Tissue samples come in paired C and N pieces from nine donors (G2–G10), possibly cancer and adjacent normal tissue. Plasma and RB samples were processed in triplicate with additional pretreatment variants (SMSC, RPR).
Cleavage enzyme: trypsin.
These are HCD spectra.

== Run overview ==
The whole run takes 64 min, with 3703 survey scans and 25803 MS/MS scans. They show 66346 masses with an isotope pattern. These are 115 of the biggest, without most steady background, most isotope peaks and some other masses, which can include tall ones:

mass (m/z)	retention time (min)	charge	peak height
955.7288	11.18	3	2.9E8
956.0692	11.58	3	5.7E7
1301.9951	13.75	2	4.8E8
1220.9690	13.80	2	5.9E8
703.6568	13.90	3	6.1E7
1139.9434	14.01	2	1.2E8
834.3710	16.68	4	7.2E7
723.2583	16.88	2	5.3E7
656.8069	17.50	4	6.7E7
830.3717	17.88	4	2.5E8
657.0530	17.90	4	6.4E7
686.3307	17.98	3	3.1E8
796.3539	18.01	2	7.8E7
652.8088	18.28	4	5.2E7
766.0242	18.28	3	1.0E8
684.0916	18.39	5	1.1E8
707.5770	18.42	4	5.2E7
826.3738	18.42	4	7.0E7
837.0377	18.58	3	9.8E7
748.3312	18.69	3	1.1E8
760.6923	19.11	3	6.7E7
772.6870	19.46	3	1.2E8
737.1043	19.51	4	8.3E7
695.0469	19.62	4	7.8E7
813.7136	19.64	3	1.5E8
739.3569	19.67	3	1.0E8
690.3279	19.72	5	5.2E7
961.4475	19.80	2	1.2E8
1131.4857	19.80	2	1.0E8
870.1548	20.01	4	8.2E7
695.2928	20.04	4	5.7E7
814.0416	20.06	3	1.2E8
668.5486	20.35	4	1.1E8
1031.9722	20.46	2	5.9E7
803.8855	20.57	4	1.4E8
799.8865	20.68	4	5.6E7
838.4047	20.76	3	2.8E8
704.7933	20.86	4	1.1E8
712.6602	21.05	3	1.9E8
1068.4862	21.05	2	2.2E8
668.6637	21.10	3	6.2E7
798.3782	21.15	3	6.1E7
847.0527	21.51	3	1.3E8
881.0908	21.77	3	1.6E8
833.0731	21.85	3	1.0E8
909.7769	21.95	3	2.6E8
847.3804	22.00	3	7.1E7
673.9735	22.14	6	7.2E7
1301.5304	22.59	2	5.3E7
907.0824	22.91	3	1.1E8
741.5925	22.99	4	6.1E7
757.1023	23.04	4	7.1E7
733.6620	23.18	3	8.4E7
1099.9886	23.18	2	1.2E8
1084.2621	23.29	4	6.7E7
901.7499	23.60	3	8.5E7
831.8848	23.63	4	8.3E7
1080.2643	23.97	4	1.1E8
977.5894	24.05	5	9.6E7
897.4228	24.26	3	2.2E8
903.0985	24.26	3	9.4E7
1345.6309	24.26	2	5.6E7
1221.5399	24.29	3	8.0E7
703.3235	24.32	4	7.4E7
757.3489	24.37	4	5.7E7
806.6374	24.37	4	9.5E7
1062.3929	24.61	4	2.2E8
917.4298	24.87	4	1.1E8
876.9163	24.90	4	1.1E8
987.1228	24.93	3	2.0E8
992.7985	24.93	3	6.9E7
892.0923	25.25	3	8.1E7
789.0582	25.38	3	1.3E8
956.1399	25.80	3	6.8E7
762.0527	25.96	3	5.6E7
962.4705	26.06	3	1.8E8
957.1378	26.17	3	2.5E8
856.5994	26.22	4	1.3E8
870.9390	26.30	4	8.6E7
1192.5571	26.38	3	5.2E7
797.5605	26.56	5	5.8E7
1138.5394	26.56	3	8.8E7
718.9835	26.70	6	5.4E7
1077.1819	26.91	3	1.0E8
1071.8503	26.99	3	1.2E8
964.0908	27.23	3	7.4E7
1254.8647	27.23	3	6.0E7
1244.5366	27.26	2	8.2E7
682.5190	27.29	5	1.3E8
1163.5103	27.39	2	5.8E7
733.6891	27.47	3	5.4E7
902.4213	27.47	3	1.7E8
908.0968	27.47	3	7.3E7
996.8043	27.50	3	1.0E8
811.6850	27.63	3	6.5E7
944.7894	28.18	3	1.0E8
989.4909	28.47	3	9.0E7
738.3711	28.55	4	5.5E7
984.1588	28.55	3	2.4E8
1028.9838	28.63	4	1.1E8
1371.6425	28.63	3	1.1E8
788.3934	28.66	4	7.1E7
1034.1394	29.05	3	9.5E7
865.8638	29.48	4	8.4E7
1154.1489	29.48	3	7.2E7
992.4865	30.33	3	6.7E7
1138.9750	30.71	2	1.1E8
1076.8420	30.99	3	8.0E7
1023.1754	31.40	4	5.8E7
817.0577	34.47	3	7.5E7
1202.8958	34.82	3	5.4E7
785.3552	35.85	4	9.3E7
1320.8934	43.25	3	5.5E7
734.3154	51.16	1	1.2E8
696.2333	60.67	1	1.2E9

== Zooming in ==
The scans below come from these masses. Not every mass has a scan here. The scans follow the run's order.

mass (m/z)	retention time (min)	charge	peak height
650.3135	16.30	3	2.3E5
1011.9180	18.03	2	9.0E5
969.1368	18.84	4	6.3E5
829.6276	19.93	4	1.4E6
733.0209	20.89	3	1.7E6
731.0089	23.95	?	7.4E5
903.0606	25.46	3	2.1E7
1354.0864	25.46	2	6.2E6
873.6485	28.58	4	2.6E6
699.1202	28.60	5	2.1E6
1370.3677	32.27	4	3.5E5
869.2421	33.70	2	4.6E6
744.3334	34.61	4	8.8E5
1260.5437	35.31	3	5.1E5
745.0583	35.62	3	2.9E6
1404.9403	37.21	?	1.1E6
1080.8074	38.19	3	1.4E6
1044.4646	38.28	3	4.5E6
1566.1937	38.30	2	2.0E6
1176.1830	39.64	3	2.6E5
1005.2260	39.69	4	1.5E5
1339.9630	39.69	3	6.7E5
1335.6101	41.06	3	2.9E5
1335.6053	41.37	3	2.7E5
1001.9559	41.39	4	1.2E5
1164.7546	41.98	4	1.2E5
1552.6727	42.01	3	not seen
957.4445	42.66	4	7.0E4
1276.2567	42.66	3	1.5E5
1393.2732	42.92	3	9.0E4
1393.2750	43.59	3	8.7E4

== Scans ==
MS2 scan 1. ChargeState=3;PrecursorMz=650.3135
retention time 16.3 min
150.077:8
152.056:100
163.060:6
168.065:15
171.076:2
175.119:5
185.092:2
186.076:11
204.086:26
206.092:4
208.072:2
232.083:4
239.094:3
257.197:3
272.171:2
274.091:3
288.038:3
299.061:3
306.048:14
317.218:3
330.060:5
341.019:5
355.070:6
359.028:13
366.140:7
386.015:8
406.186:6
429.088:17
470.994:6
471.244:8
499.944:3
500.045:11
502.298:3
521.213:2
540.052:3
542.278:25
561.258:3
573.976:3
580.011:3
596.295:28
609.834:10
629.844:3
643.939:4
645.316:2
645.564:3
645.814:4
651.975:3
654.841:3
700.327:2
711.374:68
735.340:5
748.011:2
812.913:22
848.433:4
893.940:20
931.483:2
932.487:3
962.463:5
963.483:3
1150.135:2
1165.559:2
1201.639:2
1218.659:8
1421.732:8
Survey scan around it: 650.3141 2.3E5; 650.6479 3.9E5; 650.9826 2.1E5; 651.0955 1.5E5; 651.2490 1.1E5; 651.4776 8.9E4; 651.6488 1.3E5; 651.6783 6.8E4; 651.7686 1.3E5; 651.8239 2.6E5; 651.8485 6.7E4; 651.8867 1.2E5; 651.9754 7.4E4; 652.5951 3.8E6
Suggested sequence: KKNITLDC[Carbamidomethyl]AR plus an N-glycan near 730 Da; its composition is open
Chance of being right: 90%
Peak labels: 175.12 y1, 406.19 y3, 521.21 y4, 735.34 y6, 848.43 y7, 962.46 y8, 257.20 b2, 168.07 ox HexNAc-2H2O, 186.08 ox HexNAc-H2O, 204.09 ox HexNAc, 366.14 ox HexHexNAc, 542.28 Y2^3, 596.30 Y3^3, 609.83 Y0^2, 711.37 Y1^2, 812.91 Y2^2, 893.94 Y3^2, 1218.66 Y0, 1421.73 Y1

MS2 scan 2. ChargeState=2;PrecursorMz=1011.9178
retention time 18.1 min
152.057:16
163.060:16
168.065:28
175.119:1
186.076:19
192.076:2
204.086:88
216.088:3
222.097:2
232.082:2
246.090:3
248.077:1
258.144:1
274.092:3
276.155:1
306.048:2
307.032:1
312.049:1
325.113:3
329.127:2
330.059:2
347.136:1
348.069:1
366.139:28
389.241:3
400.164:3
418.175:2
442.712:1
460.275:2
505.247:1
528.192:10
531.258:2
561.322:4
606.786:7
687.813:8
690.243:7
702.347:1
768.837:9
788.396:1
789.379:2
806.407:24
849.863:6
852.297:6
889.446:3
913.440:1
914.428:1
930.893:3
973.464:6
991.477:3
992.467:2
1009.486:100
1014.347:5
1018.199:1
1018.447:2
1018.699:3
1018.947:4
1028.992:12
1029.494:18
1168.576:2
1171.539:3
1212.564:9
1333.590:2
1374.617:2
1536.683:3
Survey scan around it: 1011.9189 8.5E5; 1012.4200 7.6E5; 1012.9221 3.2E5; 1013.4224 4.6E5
Suggested sequence: N[Glycan:HexNAc2Hex5]MTALEK
Chance of being right: 90%
Peak labels: 276.16 y2, 389.24 y3, 460.28 y4, 561.32 y5, 246.09 b2, 347.14 b3, 418.18 b4, 531.26 b5, 258.14 y2-H2O, 329.13 b3-H2O, 400.16 b4-H2O, 168.07 ox HexNAc-2H2O, 186.08 ox HexNAc-H2O, 204.09 ox HexNAc, 366.14 ox HexHexNAc, 505.25 Y1^2, 528.19 ox Hex2HexNAc, 606.79 Y2^2, 687.81 Y3^2, 768.84 Y4^2, 806.41 Y0, 849.86 Y5^2, 1009.49 Y1, 1212.56 Y2, 1374.62 Y3

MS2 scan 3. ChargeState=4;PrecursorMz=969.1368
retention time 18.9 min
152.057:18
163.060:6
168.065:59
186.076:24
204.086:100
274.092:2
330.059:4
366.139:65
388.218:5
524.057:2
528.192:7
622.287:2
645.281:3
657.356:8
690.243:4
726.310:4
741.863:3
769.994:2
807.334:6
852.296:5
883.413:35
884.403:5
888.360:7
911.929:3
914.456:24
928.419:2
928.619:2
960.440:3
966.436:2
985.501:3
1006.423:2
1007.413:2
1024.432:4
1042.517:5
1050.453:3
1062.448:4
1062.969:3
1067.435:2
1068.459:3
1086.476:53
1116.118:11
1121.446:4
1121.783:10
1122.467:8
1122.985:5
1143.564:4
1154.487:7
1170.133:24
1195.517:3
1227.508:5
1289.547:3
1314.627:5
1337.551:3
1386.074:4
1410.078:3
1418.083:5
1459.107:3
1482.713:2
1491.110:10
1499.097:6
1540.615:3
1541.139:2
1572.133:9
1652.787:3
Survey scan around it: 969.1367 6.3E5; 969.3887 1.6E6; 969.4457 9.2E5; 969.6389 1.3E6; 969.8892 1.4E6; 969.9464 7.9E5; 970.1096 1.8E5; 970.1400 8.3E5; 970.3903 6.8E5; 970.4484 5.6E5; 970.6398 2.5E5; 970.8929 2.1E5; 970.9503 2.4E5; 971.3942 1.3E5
Suggested sequence: unassigned

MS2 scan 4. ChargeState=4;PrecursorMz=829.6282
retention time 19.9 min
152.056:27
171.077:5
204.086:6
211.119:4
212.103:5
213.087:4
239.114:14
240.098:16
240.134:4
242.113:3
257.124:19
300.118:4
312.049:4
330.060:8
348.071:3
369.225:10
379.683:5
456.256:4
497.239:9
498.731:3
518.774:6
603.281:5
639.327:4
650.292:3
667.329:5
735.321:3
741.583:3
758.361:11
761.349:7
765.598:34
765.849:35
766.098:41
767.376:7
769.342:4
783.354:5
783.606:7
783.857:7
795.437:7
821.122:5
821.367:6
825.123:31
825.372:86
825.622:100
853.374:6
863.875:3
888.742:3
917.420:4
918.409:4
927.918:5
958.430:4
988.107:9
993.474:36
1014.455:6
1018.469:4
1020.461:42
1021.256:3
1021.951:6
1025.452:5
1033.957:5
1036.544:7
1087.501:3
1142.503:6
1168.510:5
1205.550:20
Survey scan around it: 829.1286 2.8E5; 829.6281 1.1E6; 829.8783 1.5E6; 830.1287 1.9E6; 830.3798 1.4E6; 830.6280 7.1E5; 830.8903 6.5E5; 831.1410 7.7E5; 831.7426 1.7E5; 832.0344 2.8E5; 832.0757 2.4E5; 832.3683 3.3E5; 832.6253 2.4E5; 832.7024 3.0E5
Suggested sequence: QQPPN[Deamidated]SFSQQHSETQGAEKPDPESSHSPPR
Chance of being right: 70%
Other contenders: QQPPNSFSQQ[Deamidated]HSETQGAEKPDPESSHSPPR (10%); QQPPNSFSQ[Deamidated]QHSETQGAEKPDPESSHSPPR (5%)
Peak labels, taking the likeliest candidate: 369.23 y3, 456.26 y4, 767.38 y7, 993.47 y9, 497.24 y9^2, 1205.55 y11, 603.28 y11^2, 667.33 y12^2, 1018.47 y19^2, 917.42 y25^3, 988.11 y27^3, 1020.46 y28^3, 765.60 y28^4, 257.12 b2, 758.36 y14-H2O^2, 1142.50 y21-NH3^2, 239.11 b2-H2O, 240.10 b2-NH3, 918.41 b17-H2O^2, 825.12 precursor-H2O^4, 825.37 precursor-NH3^4, 213.09 internal PN[Deamidated], 300.12 internal PN[Deamidated]S, 765.85 y28^4 13C, 766.10 y28^4 13C2, 825.62 precursor-NH3^4 13C

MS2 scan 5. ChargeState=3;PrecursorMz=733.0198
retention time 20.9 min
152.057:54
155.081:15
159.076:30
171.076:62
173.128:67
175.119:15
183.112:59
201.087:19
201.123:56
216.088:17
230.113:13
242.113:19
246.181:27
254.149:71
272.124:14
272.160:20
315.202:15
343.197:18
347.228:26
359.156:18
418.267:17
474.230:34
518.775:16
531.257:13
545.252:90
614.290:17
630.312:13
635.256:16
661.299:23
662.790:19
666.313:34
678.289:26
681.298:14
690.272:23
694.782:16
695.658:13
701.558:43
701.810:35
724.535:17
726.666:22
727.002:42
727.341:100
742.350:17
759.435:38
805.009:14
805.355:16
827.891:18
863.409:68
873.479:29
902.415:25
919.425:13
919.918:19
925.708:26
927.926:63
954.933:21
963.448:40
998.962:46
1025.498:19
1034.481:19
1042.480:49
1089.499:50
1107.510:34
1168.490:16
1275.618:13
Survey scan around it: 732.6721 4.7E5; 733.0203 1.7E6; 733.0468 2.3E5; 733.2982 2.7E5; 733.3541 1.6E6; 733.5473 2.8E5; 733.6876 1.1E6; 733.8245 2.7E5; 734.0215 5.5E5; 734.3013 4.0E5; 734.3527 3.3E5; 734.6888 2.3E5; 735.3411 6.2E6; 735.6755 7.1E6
Suggested sequence: LSAAEAQNHC[Carbamidomethyl]NQNGGNLATVK
Chance of being right: 99%
Peak labels: 246.18 y2, 347.23 y3, 418.27 y4, 759.44 y8, 873.48 y9, 1275.62 y12, 827.89 y15^2, 863.41 y16^2, 927.93 y17^2, 963.45 y18^2, 998.96 y19^2, 666.31 y19^3, 1042.48 y20^2, 201.12 b2, 272.16 b3, 343.20 b4, 662.79 b12^2, 954.93 y18-NH3^2, 183.11 b2-H2O, 254.15 b3-H2O, 173.13 a2, 315.20 a4, 727.34 precursor-NH3^3, 159.08 internal SA, 201.09 internal AE, 230.11 internal SAA, 272.12 internal AAE, 359.16 internal SAAE

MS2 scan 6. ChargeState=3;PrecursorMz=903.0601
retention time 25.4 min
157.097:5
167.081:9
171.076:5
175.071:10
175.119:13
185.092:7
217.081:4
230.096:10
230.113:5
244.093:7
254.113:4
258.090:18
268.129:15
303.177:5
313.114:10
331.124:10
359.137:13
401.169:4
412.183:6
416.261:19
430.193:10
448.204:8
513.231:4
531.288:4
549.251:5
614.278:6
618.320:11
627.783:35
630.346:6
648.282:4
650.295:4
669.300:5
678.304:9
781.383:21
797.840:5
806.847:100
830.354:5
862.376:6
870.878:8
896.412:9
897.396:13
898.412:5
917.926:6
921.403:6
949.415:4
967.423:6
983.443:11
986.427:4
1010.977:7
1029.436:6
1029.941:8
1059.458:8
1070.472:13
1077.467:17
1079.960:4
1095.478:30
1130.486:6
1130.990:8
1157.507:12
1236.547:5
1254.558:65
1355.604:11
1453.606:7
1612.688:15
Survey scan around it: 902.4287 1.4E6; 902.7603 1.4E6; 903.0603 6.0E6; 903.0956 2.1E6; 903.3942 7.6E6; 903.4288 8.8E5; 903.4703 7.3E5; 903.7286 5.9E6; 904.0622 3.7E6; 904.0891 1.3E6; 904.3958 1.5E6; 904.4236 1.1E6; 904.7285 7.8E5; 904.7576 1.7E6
Suggested sequence: SSSSVTTSETQPC[Carbamidomethyl]TPSSSDYSDLQR
Chance of being right: 99%
Peak labels: 175.12 y1, 303.18 y2, 416.26 y3, 531.29 y4, 618.32 y5, 781.38 y6, 896.41 y7, 983.44 y8, 1070.47 y9, 1157.51 y10, 1254.56 y11, 627.78 y11^2, 1355.60 y12, 678.30 y12^2, 1612.69 y14, 806.85 y14^2, 870.88 y15^2, 921.40 y16^2, 1029.44 y18^2, 1079.96 y19^2, 1130.49 y20^2, 175.07 b2, 448.20 b5, 549.25 b6, 650.30 b7, 967.42 b10, 1095.48 b11, 1453.61 b14, 1236.55 y11-H2O, 669.30 y12-H2O^2, 797.84 y14-H2O^2, 244.09 b3-H2O, 331.12 b4-H2O, 430.19 b5-H2O, 949.42 b10-H2O, 1077.47 b11-H2O, 157.10 internal PS-CO, 167.08 internal PS-H2O, 185.09 internal PS, 217.08 internal SE, 230.10 internal PC[Carbamidomethyl]-CO, 230.11 internal TQ, 258.09 internal PC[Carbamidomethyl], 359.14 internal PC[Carbamidomethyl]T, 1029.94 y18^2 13C, 1130.99 y20^2 13C

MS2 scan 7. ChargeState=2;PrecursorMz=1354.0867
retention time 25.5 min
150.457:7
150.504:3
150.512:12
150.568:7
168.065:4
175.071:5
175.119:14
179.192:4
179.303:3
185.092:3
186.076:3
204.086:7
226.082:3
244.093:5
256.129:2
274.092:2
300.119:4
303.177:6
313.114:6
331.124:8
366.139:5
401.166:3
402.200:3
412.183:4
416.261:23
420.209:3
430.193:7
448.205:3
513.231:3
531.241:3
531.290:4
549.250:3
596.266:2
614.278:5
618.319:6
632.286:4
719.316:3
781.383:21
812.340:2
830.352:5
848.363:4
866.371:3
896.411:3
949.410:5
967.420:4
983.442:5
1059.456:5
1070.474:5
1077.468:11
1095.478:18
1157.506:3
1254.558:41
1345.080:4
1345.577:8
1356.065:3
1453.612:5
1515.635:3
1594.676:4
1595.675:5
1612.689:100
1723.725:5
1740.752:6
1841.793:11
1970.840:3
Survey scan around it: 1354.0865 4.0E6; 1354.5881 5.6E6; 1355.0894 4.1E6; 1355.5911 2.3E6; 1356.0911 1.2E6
Same neutral mass as scan 6, at another charge and at about the same time. The peaks in common include that scan's y5, y6, y7, y8, y9, y10, y11 and y14.
Suggested sequence: SSSSVTTSETQPC[Carbamidomethyl]TPSSSDYSDLQR
Chance of being right: 99%
Peak labels: 175.12 y1, 303.18 y2, 416.26 y3, 531.29 y4, 618.32 y5, 781.38 y6, 896.41 y7, 983.44 y8, 1070.47 y9, 1157.51 y10, 1254.56 y11, 1515.64 y13, 1612.69 y14, 1740.75 y15, 1841.79 y16, 1970.84 y17, 175.07 b2, 448.21 b5, 549.25 b6, 866.37 b9, 967.42 b10, 1095.48 b11, 1453.61 b14, 1594.68 y14-H2O, 1595.68 y14-NH3, 1723.73 y15-NH3, 244.09 b3-H2O, 331.12 b4-H2O, 430.19 b5-H2O, 531.24 b6-H2O, 632.29 b7-H2O, 719.32 b8-H2O, 848.36 b9-H2O, 949.41 b10-H2O, 1077.47 b11-H2O, 420.21 a5, 1345.08 precursor-H2O^2, 1345.58 precursor-NH3^2, 185.09 internal PS

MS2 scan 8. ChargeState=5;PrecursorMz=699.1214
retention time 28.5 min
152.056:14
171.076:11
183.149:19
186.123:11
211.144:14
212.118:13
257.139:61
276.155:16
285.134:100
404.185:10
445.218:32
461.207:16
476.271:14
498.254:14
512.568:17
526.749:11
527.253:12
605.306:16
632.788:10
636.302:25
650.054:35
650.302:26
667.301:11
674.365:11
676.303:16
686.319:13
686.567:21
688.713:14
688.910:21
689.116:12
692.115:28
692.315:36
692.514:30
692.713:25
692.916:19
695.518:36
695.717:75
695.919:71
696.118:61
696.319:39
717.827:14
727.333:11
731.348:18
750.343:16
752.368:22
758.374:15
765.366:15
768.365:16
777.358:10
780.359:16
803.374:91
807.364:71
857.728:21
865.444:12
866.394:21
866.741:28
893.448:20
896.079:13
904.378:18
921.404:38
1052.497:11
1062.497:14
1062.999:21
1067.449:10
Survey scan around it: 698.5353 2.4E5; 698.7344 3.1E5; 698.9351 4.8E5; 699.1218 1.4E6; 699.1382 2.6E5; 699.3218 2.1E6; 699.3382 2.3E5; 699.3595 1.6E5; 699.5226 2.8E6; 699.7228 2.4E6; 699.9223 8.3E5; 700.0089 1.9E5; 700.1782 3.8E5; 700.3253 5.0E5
Suggested sequence: HFPEAGIHYPDSTTGDGKPLATDYNGNC[Carbamidomethyl]SLEK
Chance of being right: 90%
Peak labels: 276.16 y2, 476.27 y4, 636.30 y5, 750.34 y6, 807.36 y7, 404.19 y7^2, 921.40 y8, 461.21 y8^2, 285.13 b2, 752.37 b7, 445.22 b8^2, 1052.50 b9, 526.75 b9^2, 632.79 b11^2, 676.30 b12^2, 777.36 b14^2, 731.35 b21^3, 803.37 b23^3, 857.73 b24^3, 904.38 y8-NH3, 1067.45 y9-NH3, 667.30 b12-H2O^2, 717.83 b13-H2O^2, 257.14 a2, 695.52 precursor-H2O^5, 695.72 precursor-NH3^5, 183.15 internal PL-CO, 186.12 internal GK, 211.14 internal PL, 498.25 internal PLATD, 605.31 internal PEAGIH, 527.25 b9^2 13C, 695.92 precursor-NH3^5 13C, 696.12 precursor-NH3^5 13C2, 696.32 precursor-NH3^5 13C3

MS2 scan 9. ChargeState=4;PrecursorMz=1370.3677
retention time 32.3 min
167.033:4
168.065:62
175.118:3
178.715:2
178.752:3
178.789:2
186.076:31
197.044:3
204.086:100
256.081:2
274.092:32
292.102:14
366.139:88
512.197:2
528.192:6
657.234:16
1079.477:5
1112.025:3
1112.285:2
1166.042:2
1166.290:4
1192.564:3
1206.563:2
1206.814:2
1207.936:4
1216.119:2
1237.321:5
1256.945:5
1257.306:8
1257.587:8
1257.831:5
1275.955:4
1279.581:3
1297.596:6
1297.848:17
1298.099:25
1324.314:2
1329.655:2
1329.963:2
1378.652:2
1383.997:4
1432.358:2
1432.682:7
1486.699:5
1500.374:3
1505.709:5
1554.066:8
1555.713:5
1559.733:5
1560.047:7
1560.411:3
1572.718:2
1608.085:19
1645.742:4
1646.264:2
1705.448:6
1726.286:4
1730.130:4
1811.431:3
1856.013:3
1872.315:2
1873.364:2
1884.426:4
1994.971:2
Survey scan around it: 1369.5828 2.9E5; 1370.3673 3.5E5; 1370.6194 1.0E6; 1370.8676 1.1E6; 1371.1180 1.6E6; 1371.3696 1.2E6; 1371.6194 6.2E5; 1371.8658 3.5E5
Suggested sequence: none found

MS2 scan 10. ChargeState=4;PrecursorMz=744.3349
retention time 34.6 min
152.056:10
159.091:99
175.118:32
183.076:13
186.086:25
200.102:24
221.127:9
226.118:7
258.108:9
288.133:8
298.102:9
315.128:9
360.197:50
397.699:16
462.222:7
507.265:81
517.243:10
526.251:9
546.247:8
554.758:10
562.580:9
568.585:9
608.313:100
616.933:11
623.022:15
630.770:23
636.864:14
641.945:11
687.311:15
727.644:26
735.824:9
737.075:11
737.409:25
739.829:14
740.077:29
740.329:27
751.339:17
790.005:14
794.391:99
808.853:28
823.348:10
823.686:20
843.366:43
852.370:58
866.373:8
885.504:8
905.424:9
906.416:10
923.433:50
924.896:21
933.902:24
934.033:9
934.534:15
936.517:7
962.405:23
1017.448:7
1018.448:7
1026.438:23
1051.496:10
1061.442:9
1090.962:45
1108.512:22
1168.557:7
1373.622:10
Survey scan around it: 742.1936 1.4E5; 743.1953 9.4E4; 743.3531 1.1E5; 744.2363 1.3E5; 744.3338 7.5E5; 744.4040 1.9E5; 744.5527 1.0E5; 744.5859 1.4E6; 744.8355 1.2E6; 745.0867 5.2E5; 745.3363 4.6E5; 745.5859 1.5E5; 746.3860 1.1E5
Suggested sequence: AQWEDHHLQDLQDSYGQEWTFGQR
Chance of being right: 99%
Peak labels: 175.12 y1, 360.20 y3, 507.27 y4, 608.31 y5, 794.39 y6, 397.70 y6^2, 923.43 y7, 462.22 y7^2, 1051.50 y8, 526.25 y8^2, 1108.51 y9, 554.76 y9^2, 200.10 b2, 1017.45 b8, 630.77 b10^2, 1373.62 b11, 687.31 b11^2, 751.34 b12^2, 808.85 b13^2, 852.37 b14^2, 568.59 b14^3, 933.90 b15^2, 962.41 b16^2, 641.95 b16^3, 1026.44 b17^2, 1090.96 b18^2, 727.64 b18^3, 823.35 b20^3, 905.42 y7-H2O, 517.24 y8-H2O^2, 546.25 y9-NH3^2, 183.08 b2-NH3, 843.37 b14-H2O^2, 924.90 b15-H2O^2, 739.83 precursor-H2O^4, 740.08 precursor-NH3^4, 186.09 internal GQ, 258.11 internal QE, 288.13 internal WT, 315.13 internal GQE, 159.09 immonium W, 740.33 precursor-NH3^4 13C, 823.69 b20^3 13C, 1018.45 b8 13C

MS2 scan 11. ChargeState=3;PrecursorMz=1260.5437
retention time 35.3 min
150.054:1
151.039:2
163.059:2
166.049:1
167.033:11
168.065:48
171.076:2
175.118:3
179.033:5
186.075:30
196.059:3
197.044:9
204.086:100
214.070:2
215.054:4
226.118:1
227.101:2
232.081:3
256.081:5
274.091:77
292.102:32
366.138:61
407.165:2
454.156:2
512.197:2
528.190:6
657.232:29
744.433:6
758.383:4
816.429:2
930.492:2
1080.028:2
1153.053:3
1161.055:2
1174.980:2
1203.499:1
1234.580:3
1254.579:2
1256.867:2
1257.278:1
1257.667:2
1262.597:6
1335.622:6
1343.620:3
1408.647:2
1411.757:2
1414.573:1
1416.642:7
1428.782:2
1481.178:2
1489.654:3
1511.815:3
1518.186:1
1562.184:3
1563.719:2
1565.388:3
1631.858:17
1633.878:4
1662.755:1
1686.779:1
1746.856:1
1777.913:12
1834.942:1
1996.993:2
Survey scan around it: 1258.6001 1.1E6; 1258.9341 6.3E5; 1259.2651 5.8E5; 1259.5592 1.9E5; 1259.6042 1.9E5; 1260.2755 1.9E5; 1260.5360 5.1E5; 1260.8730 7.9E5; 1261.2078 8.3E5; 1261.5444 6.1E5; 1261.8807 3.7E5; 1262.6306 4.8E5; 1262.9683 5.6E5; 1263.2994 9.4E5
Suggested sequence: LN[Glycan:HexNAc4Hex5Fuc1NeuAc2]ASIADLQSQLR
Chance of being right: 90%
Peak labels: 175.12 y1, 744.43 y6, 930.49 y8, 168.07 ox HexNAc-2H2O, 186.08 ox HexNAc-H2O, 204.09 ox HexNAc, 274.09 ox NeuAc-H2O, 292.10 ox NeuAc, 366.14 ox HexHexNAc, 512.20 ox HexHexNAcFuc, 528.19 ox Hex2HexNAc, 657.23 ox HexHexNAcNeuAc, 816.43 Y1^2, 1080.03 Y4^2, 1161.06 Y5^2, 1428.78 Y0, 1631.86 Y1, 1777.91 Y1+Fuc, 1834.94 Y2, 1996.99 Y3

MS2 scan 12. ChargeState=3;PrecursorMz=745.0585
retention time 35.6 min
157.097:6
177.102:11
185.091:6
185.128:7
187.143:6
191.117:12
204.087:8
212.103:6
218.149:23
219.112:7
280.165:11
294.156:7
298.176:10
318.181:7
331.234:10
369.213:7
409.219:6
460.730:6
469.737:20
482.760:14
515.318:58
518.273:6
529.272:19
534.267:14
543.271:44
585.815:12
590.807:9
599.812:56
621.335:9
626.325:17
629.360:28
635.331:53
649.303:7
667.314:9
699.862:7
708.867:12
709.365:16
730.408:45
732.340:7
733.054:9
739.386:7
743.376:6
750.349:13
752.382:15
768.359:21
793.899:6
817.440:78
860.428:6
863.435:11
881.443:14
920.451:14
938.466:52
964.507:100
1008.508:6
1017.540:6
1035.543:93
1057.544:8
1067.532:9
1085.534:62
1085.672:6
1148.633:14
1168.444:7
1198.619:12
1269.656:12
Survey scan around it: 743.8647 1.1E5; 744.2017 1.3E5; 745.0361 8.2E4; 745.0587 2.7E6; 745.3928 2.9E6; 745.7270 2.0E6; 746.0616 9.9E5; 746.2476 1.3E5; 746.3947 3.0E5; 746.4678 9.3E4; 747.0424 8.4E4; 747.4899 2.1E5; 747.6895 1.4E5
Suggested sequence: VGHSQGTTIGFIAFSTNPSLAK
Chance of being right: 99%
Peak labels: 218.15 y2, 331.23 y3, 515.32 y5, 629.36 y6, 730.41 y7, 817.44 y8, 409.22 y8^2, 964.51 y9, 482.76 y9^2, 1035.54 y10, 518.27 y10^2, 1148.63 y11, 157.10 b2, 294.16 b3, 667.31 b7, 768.36 b8, 881.44 b9, 938.47 b10, 469.74 b10^2, 1085.53 b11, 543.27 b11^2, 1198.62 b12, 599.81 b12^2, 1269.66 b13, 635.33 b13^2, 708.87 b14^2, 752.38 b15^2, 1008.51 b20^2, 1017.54 y10-H2O, 649.30 b7-H2O, 750.35 b8-H2O, 863.44 b9-H2O, 920.45 b10-H2O, 460.73 b10-H2O^2, 534.27 b11-H2O^2, 590.81 b12-H2O^2, 626.33 b13-H2O^2, 699.86 b14-H2O^2, 743.38 b15-H2O^2, 793.90 b16-H2O^2, 1057.54 a11, 739.39 precursor-NH3^3, 185.09 internal PS, 185.13 internal IA, 191.12 internal AF-CO, 212.10 internal NP, 219.11 internal AF, 280.17 internal PSL-H2O, 298.18 internal PSL, 318.18 internal IGF, 369.21 internal PSLA, 709.37 b14^2 13C

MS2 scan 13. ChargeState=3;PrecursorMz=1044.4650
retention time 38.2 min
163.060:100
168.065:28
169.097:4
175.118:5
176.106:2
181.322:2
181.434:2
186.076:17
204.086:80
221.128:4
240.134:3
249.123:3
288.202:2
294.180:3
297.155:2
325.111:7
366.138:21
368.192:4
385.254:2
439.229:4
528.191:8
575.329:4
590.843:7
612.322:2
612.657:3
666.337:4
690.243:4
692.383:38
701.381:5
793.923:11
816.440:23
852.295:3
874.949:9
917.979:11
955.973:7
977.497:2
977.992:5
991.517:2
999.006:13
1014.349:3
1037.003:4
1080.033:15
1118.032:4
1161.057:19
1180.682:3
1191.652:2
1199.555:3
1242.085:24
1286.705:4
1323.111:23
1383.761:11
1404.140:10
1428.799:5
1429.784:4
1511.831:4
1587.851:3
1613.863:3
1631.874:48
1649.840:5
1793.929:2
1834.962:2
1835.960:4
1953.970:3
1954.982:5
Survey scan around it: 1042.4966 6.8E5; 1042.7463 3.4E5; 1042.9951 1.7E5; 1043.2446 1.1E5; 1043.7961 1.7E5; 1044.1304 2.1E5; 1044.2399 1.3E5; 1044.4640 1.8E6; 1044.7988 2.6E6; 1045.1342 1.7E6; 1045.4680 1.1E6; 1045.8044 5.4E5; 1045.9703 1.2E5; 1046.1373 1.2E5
Suggested sequence: FTPPVVN[Glycan:HexNAc2Hex8]VTWLR
Chance of being right: 90%
Peak labels: 175.12 y1, 288.20 y2, 575.33 y4, 1180.68 y10, 590.84 y10^2, 249.12 b2, 221.13 a2, 168.07 ox HexNAc-2H2O, 186.08 ox HexNAc-H2O, 204.09 ox HexNAc, 366.14 ox HexHexNAc, 528.19 ox Hex2HexNAc, 612.32 Y2^3, 666.34 Y3^3, 816.44 Y1^2, 917.98 Y2^2, 999.01 Y3^2, 1080.03 Y4^2, 1161.06 Y5^2, 1428.80 Y0, 1631.87 Y1, 1834.96 Y2, 294.18 internal PPV, 612.66 Y2^3 13C, 1835.96 Y2 13C

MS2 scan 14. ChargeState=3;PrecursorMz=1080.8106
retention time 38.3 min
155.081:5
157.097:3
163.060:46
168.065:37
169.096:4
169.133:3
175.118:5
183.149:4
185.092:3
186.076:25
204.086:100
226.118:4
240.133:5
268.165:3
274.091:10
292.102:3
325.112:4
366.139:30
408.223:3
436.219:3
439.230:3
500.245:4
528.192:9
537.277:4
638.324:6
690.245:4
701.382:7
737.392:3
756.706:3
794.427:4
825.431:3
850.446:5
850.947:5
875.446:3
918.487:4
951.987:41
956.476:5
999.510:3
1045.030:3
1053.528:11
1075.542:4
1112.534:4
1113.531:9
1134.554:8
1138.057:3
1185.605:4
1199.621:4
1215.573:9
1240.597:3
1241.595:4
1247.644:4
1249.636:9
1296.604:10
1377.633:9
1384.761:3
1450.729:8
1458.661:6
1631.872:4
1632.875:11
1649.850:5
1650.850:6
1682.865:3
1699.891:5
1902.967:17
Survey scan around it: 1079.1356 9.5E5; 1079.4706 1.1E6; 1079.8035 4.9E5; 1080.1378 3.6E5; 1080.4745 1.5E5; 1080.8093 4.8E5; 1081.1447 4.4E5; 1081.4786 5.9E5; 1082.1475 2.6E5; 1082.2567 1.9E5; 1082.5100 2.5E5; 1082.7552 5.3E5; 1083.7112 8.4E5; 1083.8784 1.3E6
Suggested sequence: GPLANPIWNVTGFTGR carrying about 1541 Da of N-glycan of unsettled composition
Chance of being right: 90%
Peak labels: 175.12 y1, 537.28 y5, 638.32 y6, 737.39 y7, 1247.64 y11, 155.08 b2, 268.17 b3, 436.22 b5-NH3, 168.07 ox HexNAc-2H2O, 186.08 ox HexNAc-H2O, 204.09 ox HexNAc, 366.14 ox HexHexNAc, 528.19 ox Hex2HexNAc, 756.71 Y3^3, 850.45 Y0^2, 951.99 Y1^2, 1053.53 Y2^2, 1134.55 Y3^2, 1215.57 Y4^2, 1296.60 Y5^2, 1699.89 Y0, 1902.97 Y1, 850.95 Y0^2 13C

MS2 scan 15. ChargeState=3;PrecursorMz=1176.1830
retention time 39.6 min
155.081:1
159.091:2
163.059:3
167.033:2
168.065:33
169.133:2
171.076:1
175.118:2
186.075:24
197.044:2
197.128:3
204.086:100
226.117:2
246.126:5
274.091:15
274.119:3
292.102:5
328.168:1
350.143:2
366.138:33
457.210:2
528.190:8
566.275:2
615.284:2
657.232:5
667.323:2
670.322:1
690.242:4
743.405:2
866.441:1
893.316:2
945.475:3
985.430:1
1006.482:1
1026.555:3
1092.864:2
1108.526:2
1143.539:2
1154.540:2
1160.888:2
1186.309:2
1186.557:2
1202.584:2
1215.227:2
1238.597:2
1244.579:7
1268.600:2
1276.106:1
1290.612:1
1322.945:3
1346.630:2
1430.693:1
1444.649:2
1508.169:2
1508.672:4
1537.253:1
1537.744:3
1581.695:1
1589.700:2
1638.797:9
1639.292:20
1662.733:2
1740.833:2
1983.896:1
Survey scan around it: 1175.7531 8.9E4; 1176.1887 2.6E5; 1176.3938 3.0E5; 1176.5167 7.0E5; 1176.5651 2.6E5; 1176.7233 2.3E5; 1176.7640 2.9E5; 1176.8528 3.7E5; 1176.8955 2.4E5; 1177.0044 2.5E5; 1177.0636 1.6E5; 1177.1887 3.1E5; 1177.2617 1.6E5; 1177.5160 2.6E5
Suggested sequence: no confident match

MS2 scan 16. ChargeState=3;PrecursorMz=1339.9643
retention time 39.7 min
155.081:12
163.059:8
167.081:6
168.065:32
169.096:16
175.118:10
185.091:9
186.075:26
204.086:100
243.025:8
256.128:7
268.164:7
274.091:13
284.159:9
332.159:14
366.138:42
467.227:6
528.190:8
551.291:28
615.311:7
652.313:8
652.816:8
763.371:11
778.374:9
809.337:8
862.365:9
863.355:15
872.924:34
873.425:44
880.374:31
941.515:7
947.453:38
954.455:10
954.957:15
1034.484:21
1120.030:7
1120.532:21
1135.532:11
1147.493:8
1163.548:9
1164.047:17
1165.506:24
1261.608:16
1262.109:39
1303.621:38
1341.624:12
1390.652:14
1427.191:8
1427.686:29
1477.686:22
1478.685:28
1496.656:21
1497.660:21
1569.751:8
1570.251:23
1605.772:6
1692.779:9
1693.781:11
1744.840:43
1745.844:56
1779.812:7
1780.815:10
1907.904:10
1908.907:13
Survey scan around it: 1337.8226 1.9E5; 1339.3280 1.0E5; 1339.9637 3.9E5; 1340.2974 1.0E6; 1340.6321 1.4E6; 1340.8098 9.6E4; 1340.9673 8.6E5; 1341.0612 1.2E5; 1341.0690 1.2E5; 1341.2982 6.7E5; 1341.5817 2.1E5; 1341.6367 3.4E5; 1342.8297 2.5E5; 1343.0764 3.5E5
Suggested sequence: QSSASGYQAPSTPSFPVSPAYYPGLSSPATSPSPDSAAFR
Chance of being right: 90%
Peak labels: 175.12 y1, 551.29 y5, 763.37 y7, 947.45 y9, 1034.48 y10, 1135.53 y11, 1303.62 y13, 652.31 y13^2, 1390.65 y14, 1477.69 y15, 1744.84 y18, 872.92 y18^2, 1907.90 y19, 954.46 y19^2, 1120.03 y22^2, 1163.55 y23^2, 1261.61 y25^2, 1427.19 y28^2, 1569.75 y31^2, 809.34 b8, 880.37 b9, 1165.51 b12, 1496.66 b15, 1692.78 b17, 1779.81 b18, 862.37 b9-H2O, 863.36 b9-NH3, 1147.49 b12-H2O, 155.08 internal PG, 167.08 internal PS-H2O, 169.10 internal AP, 185.09 internal PS, 256.13 internal APS, 268.16 internal PGL, 284.16 internal PVS, 332.16 internal PSF, 615.31 internal PSFPVS, 652.82 y13^2 13C, 873.43 y18^2 13C, 954.96 y19^2 13C, 1164.05 y23^2 13C, 1262.11 y25^2 13C, 1478.69 y15 13C, 1497.66 b15 13C, 1570.25 y31^2 13C, 1693.78 b17 13C, 1745.84 y18 13C, 1780.82 b18 13C, 1908.91 y19 13C

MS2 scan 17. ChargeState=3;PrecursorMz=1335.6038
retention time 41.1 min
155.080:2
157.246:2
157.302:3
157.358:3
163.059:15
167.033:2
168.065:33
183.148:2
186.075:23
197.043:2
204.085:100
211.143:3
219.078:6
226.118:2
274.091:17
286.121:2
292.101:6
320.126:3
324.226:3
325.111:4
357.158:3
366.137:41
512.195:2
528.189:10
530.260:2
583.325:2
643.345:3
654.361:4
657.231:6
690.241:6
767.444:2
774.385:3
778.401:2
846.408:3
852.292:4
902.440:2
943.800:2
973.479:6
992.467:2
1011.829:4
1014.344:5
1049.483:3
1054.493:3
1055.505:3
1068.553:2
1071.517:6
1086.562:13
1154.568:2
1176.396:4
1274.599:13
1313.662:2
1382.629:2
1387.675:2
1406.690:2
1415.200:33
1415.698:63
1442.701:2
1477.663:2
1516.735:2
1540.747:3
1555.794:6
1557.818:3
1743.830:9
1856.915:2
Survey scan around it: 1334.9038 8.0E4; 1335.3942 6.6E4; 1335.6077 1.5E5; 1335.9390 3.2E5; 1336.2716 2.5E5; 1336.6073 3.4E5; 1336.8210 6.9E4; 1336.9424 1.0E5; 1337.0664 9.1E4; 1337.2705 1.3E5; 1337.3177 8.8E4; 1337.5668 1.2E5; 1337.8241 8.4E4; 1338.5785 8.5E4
Suggested sequence: M[Oxidation]ATPLLMQALPMGALPQGPMQNATK plus an N-glycan near 1378 Da; its composition is open
Chance of being right: 90%
Peak labels: 846.41 y8, 1071.52 y10, 1540.75 y15, 219.08 b2, 320.13 b3, 530.26 b5, 643.35 b6, 774.39 b7, 902.44 b8, 973.48 b9, 1086.56 b10, 1442.70 b14, 1555.79 b15, 1054.49 y10-NH3, 155.08 b2-CH4SO, 1068.55 b10-H2O, 168.07 ox HexNAc-2H2O, 186.08 ox HexNAc-H2O, 204.09 ox HexNAc, 366.14 ox HexHexNAc, 528.19 ox Hex2HexNAc, 943.80 Y1^3, 1313.66 Y0^2, 1415.20 Y1^2, 1516.74 Y2^2, 183.15 internal PL-CO, 211.14 internal PL, 226.12 internal PQ, 286.12 internal PMG, 324.23 internal PLL, 357.16 internal PMQ, 583.33 internal PLLMQ, 654.36 internal PLLMQA, 1055.51 y10-NH3 13C, 1415.70 Y1^2 13C

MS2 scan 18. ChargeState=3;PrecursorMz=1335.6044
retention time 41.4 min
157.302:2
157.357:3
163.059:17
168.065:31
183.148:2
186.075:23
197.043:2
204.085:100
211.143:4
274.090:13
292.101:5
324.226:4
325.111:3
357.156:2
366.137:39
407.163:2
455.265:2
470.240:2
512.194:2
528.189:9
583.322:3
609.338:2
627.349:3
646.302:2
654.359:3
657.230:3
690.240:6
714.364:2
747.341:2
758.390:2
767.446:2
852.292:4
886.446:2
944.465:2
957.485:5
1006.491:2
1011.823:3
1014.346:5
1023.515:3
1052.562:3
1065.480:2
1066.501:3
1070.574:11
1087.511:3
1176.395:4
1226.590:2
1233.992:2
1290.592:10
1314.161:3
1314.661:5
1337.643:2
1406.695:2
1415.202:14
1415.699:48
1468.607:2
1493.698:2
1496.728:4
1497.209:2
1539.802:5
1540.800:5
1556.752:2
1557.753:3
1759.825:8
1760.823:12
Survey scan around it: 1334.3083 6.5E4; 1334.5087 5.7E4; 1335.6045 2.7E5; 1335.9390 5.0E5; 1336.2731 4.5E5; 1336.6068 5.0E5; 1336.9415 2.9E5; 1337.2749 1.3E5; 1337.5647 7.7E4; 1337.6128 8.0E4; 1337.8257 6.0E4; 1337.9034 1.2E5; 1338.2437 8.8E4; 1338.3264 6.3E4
Suggested sequence: MATPLLMQALPMGALPQGPM[Oxidation]QNATK with an N-glycan of about 1378 Da, composition not settled
Chance of being right: 90%
Peak labels: 1087.51 y10, 1556.75 y15, 627.35 b6, 758.39 b7, 886.45 b8, 957.49 b9, 1070.57 b10, 1539.80 b15, 1023.52 y10-CH4SO, 609.34 b6-H2O, 1052.56 b10-H2O, 168.07 ox HexNAc-2H2O, 186.08 ox HexNAc-H2O, 204.09 ox HexNAc, 366.14 ox HexHexNAc, 528.19 ox Hex2HexNAc, 1415.20 Y1^2, 1759.83 Y5^2, 183.15 internal PL-CO, 211.14 internal PL, 324.23 internal PLL, 357.16 internal PMGA, 455.27 internal PLLM, 470.24 internal PMGAL, 583.32 internal PLLMQ, 654.36 internal PLLMQA, 1540.80 b15 13C, 1557.75 y15 13C

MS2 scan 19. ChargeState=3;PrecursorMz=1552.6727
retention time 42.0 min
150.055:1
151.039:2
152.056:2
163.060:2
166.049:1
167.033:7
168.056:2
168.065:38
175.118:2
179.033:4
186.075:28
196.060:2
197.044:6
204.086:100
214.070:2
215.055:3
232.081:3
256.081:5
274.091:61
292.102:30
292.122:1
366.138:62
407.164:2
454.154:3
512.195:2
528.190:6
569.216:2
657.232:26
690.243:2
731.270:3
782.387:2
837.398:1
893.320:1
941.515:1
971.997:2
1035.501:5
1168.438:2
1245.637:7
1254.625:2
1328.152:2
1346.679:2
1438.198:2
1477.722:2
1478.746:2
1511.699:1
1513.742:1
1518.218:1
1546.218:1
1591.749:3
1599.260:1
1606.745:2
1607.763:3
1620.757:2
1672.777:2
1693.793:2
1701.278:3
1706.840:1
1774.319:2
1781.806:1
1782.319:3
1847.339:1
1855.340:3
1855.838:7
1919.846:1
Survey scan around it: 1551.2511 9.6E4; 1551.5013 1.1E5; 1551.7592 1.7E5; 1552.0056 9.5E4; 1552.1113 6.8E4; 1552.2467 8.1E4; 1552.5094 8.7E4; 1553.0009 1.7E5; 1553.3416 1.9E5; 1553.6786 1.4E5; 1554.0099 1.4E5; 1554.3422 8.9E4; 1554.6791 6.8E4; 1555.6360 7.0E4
Suggested sequence: ITN[Glycan:HexNAc4Hex5Fuc1NeuAc2]ISAVEMTPLPTC[Carbamidomethyl]LQFNR
Chance of being right: 90%
Peak labels: 175.12 y1, 837.40 y6, 1035.50 y8, 1245.64 y10, 1346.68 y11, 1477.72 y12, 1606.75 y13, 168.07 ox HexNAc-2H2O, 186.08 ox HexNAc-H2O, 204.09 ox HexNAc, 274.09 ox NeuAc-H2O, 292.10 ox NeuAc, 366.14 ox HexHexNAc, 512.20 ox HexHexNAcFuc, 528.19 ox Hex2HexNAc, 657.23 ox HexHexNAcNeuAc, 1254.63 Y1^2, 1518.22 Y4^2

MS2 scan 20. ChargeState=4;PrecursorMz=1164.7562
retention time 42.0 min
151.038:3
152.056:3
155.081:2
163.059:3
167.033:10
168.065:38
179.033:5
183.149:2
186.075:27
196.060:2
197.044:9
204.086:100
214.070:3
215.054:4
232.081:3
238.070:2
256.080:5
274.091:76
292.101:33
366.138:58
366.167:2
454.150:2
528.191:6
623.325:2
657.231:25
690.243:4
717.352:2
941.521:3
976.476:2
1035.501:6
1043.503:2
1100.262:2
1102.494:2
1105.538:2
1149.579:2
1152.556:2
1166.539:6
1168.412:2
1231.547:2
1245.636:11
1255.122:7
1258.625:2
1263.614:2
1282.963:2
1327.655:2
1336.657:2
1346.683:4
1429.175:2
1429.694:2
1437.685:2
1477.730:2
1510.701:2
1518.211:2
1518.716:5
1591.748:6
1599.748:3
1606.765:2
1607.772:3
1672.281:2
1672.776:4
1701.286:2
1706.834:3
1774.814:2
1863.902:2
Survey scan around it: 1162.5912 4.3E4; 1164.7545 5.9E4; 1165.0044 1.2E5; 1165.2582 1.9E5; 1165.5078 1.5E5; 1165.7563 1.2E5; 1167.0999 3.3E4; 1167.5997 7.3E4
Suggested sequence: ITN[Glycan:HexNAc4Hex5Fuc1NeuAc2]ISAVEMTPLPTC[Carbamidomethyl]LQFNR
Chance of being right: 90%
Peak labels: 1035.50 y8, 1245.64 y10, 623.33 y10^2, 1346.68 y11, 1477.73 y12, 1606.77 y13, 1863.90 y16, 1043.50 b10-NH3, 168.07 ox HexNAc-2H2O, 186.08 ox HexNAc-H2O, 204.09 ox HexNAc, 274.09 ox NeuAc-H2O, 292.10 ox NeuAc, 366.14 ox HexHexNAc, 528.19 ox Hex2HexNAc, 657.23 ox HexHexNAcNeuAc, 1327.66 Y1+Fuc^2, 1518.21 Y4^2, 1518.72 Y4^2 13C, 1607.77 y13 13C

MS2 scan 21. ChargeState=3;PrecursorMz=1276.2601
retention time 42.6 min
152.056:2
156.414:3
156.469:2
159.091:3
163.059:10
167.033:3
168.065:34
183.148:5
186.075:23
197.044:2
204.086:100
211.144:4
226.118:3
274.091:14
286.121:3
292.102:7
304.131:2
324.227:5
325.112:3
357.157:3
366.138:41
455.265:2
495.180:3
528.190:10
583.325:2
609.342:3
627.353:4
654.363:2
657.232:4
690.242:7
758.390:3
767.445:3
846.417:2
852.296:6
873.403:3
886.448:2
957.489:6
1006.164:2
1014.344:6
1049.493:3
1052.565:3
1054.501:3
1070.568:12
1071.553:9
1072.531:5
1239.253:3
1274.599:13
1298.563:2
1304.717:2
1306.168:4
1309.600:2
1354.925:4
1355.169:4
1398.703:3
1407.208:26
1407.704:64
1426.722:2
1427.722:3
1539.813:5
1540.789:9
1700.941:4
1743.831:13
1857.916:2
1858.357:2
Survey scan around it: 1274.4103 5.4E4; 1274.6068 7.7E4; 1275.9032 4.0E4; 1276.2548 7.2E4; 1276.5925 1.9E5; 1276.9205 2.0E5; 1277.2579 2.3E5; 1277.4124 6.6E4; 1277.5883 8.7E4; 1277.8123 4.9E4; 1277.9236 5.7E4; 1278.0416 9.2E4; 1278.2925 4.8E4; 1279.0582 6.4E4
Suggested sequence: MATPLLMQALPMGALPQGPMQNATK plus an N-glycan near 1216 Da; its composition is open
Chance of being right: 90%
Peak labels: 846.42 y8, 1540.79 y15, 304.13 b3, 627.35 b6, 758.39 b7, 886.45 b8, 957.49 b9, 1070.57 b10, 1426.72 b14, 1539.81 b15, 1054.50 y10-NH3, 286.12 b3-H2O, 609.34 b6-H2O, 1052.57 b10-H2O, 168.07 ox HexNAc-2H2O, 186.08 ox HexNAc-H2O, 204.09 ox HexNAc, 366.14 ox HexHexNAc, 528.19 ox Hex2HexNAc, 1006.16 Y2^3, 1407.21 Y1^2, 183.15 internal PL-CO, 211.14 internal PL, 226.12 internal PQ, 324.23 internal PLL, 357.16 internal PMQ, 455.27 internal PLLM, 583.33 internal PLLMQ, 654.36 internal PLLMQA, 1407.70 Y1^2 13C, 1427.72 b14 13C

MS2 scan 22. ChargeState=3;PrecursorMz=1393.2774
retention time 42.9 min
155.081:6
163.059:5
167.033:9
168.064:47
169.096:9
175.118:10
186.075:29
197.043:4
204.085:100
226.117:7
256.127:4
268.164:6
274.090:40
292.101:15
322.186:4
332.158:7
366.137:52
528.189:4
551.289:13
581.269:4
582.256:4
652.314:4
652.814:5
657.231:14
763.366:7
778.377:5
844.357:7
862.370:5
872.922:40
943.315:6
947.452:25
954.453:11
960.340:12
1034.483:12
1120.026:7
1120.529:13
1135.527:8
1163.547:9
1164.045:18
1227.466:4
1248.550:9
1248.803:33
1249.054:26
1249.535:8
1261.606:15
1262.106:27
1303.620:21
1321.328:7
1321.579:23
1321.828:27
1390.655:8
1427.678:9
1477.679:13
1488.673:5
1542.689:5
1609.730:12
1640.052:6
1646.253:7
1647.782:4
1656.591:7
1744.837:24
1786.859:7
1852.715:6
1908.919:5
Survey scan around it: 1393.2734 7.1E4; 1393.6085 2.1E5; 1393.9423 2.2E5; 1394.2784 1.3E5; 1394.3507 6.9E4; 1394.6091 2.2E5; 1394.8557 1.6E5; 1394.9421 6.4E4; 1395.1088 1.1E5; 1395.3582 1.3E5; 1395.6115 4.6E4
Suggested sequence: QSS[Phospho]ASGYQAPST[Phospho]PSFPVSPAYYPGLSSPATSPSPDSAAFR
Chance of being right: 15%
Other contenders: QS[Phospho]SASGYQAPST[Phospho]PSFPVSPAYYPGLSSPATSPSPDSAAFR (15%); QSSAS[Phospho]GYQAPST[Phospho]PSFPVSPAYYPGLSSPATSPSPDSAAFR (15%); QSS[Phospho]ASGYQAPS[Phospho]TPSFPVSPAYYPGLSSPATSPSPDSAAFR (15%)
Peak labels, taking the likeliest candidate: 175.12 y1, 322.19 y2, 551.29 y5, 763.37 y7, 947.45 y9, 1034.48 y10, 1135.53 y11, 1303.62 y13, 652.31 y13^2, 1390.66 y14, 1477.68 y15, 1647.78 y17, 1744.84 y18, 872.92 y18^2, 954.45 y19^2, 1120.03 y22^2, 1163.55 y23^2, 1261.61 y25^2, 1609.73 y31^2, 960.34 b9, 1656.59 b15, 1852.72 b17, 862.37 b9-H3PO4, 943.32 b9-NH3, 1227.47 b12-H3PO4, 256.13 internal APS, 268.16 internal PGL, 332.16 internal PSF, 652.81 y13^2 13C, 1120.53 y22^2 13C, 1164.05 y23^2 13C, 1262.11 y25^2 13C

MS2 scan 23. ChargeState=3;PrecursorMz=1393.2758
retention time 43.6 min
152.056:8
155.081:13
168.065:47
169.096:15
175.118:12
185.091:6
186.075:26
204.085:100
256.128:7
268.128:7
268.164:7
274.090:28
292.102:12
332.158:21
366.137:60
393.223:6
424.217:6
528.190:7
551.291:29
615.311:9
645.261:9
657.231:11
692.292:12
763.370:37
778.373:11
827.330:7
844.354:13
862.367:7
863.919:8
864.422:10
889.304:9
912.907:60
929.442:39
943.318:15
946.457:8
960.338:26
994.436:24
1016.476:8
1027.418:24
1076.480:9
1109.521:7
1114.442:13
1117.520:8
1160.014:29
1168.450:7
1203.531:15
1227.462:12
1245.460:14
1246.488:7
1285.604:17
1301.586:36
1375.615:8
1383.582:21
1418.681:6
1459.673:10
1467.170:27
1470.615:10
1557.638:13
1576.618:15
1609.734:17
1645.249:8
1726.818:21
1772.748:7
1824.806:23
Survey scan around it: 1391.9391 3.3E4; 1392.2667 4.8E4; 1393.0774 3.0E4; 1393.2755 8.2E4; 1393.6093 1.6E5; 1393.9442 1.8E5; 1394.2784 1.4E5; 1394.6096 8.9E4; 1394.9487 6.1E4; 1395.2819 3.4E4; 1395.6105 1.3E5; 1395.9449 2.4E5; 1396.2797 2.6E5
Suggested sequence: QSS[Phospho]ASGYQAPSTPSFPVSPAYYPGLSSPATSPS[Phospho]PDSAAFR
Chance of being right: 30%
Other contenders: QS[Phospho]SASGYQAPSTPSFPVSPAYYPGLSSPATSPS[Phospho]PDSAAFR (30%); QSSAS[Phospho]GYQAPSTPSFPVSPAYYPGLSSPATSPS[Phospho]PDSAAFR (25%)
Peak labels, taking the likeliest candidate: 175.12 y1, 393.22 y3, 551.29 y5, 763.37 y7, 1027.42 y9, 1114.44 y10, 1383.58 y13, 692.29 y13^2, 1470.62 y14, 1557.64 y15, 1824.81 y18, 912.91 y18^2, 994.44 y19^2, 1160.01 y22^2, 1203.53 y23^2, 1301.59 y25^2, 1467.17 y28^2, 1609.73 y31^2, 1645.25 y32^2, 889.30 b8, 960.34 b9, 1245.46 b12, 1576.62 b15, 1772.75 b17, 929.44 y9-H3PO4, 1016.48 y10-H3PO4, 1117.52 y11-H3PO4, 1285.60 y13-H3PO4, 1459.67 y15-H3PO4, 1726.82 y18-H3PO4, 863.92 y18-H3PO4^2, 862.37 b9-H3PO4, 943.32 b9-NH3, 1227.46 b12-H2O, 155.08 internal PG, 169.10 internal AP, 185.09 internal PS, 256.13 internal APS, 268.16 internal PGL, 332.16 internal PSF, 615.31 internal PSFPVS, 864.42 y18-H3PO4^2 13C

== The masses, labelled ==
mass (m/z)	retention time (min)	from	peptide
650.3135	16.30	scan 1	KKNITLDC[Carbamidomethyl]AR, glycosylated (about 730 Da of glycan, composition uncertain)
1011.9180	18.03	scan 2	N[Glycan:HexNAc2Hex5]MTALEK
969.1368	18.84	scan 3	no label
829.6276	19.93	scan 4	QQPPN[Deamidated]SFSQQHSETQGAEKPDPESSHSPPR (site uncertain)
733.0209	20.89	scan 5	LSAAEAQNHC[Carbamidomethyl]NQNGGNLATVK
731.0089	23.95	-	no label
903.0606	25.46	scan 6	SSSSVTTSETQPC[Carbamidomethyl]TPSSSDYSDLQR
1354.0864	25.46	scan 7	SSSSVTTSETQPC[Carbamidomethyl]TPSSSDYSDLQR
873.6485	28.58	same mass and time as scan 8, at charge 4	HFPEAGIHYPDSTTGDGKPLATDYNGNC[Carbamidomethyl]SLEK
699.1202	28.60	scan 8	HFPEAGIHYPDSTTGDGKPLATDYNGNC[Carbamidomethyl]SLEK
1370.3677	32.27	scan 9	no label
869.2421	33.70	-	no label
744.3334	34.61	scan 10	AQWEDHHLQDLQDSYGQEWTFGQR
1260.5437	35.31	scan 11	LN[Glycan:HexNAc4Hex5Fuc1NeuAc2]ASIADLQSQLR
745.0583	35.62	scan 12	VGHSQGTTIGFIAFSTNPSLAK
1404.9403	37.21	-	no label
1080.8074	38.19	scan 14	GPLANPIWNVTGFTGR, glycosylated (about 1541 Da of glycan, composition uncertain)
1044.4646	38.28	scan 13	FTPPVVN[Glycan:HexNAc2Hex8]VTWLR
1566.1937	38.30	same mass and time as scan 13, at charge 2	FTPPVVN[Glycan:HexNAc2Hex8]VTWLR
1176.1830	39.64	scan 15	no label
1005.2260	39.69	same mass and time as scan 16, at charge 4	QSSASGYQAPSTPSFPVSPAYYPGLSSPATSPSPDSAAFR
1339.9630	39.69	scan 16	QSSASGYQAPSTPSFPVSPAYYPGLSSPATSPSPDSAAFR
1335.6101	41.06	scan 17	M[Oxidation]ATPLLMQALPMGALPQGPMQNATK carrying about 1378 Da of N-glycan of unsettled composition
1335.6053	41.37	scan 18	MATPLLMQALPMGALPQGPM[Oxidation]QNATK carrying about 1378 Da of N-glycan of unsettled composition
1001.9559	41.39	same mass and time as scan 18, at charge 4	MATPLLMQALPMGALPQGPM[Oxidation]QNATK, glycosylated (about 1378 Da of glycan, composition uncertain)
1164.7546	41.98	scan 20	ITN[Glycan:HexNAc4Hex5Fuc1NeuAc2]ISAVEMTPLPTC[Carbamidomethyl]LQFNR
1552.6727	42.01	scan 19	ITN[Glycan:HexNAc4Hex5Fuc1NeuAc2]ISAVEMTPLPTC[Carbamidomethyl]LQFNR
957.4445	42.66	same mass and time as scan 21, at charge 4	MATPLLMQALPMGALPQGPMQNATK, glycosylated (about 1216 Da of glycan, composition uncertain)
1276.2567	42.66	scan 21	MATPLLMQALPMGALPQGPMQNATK carrying about 1216 Da of N-glycan of unsettled composition
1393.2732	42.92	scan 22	QSS[Phospho]ASGYQAPST[Phospho]PSFPVSPAYYPGLSSPATSPSPDSAAFR (only a guess)
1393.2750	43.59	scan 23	QSS[Phospho]ASGYQAPSTPSFPVSPAYYPGLSSPATSPS[Phospho]PDSAAFR (site uncertain)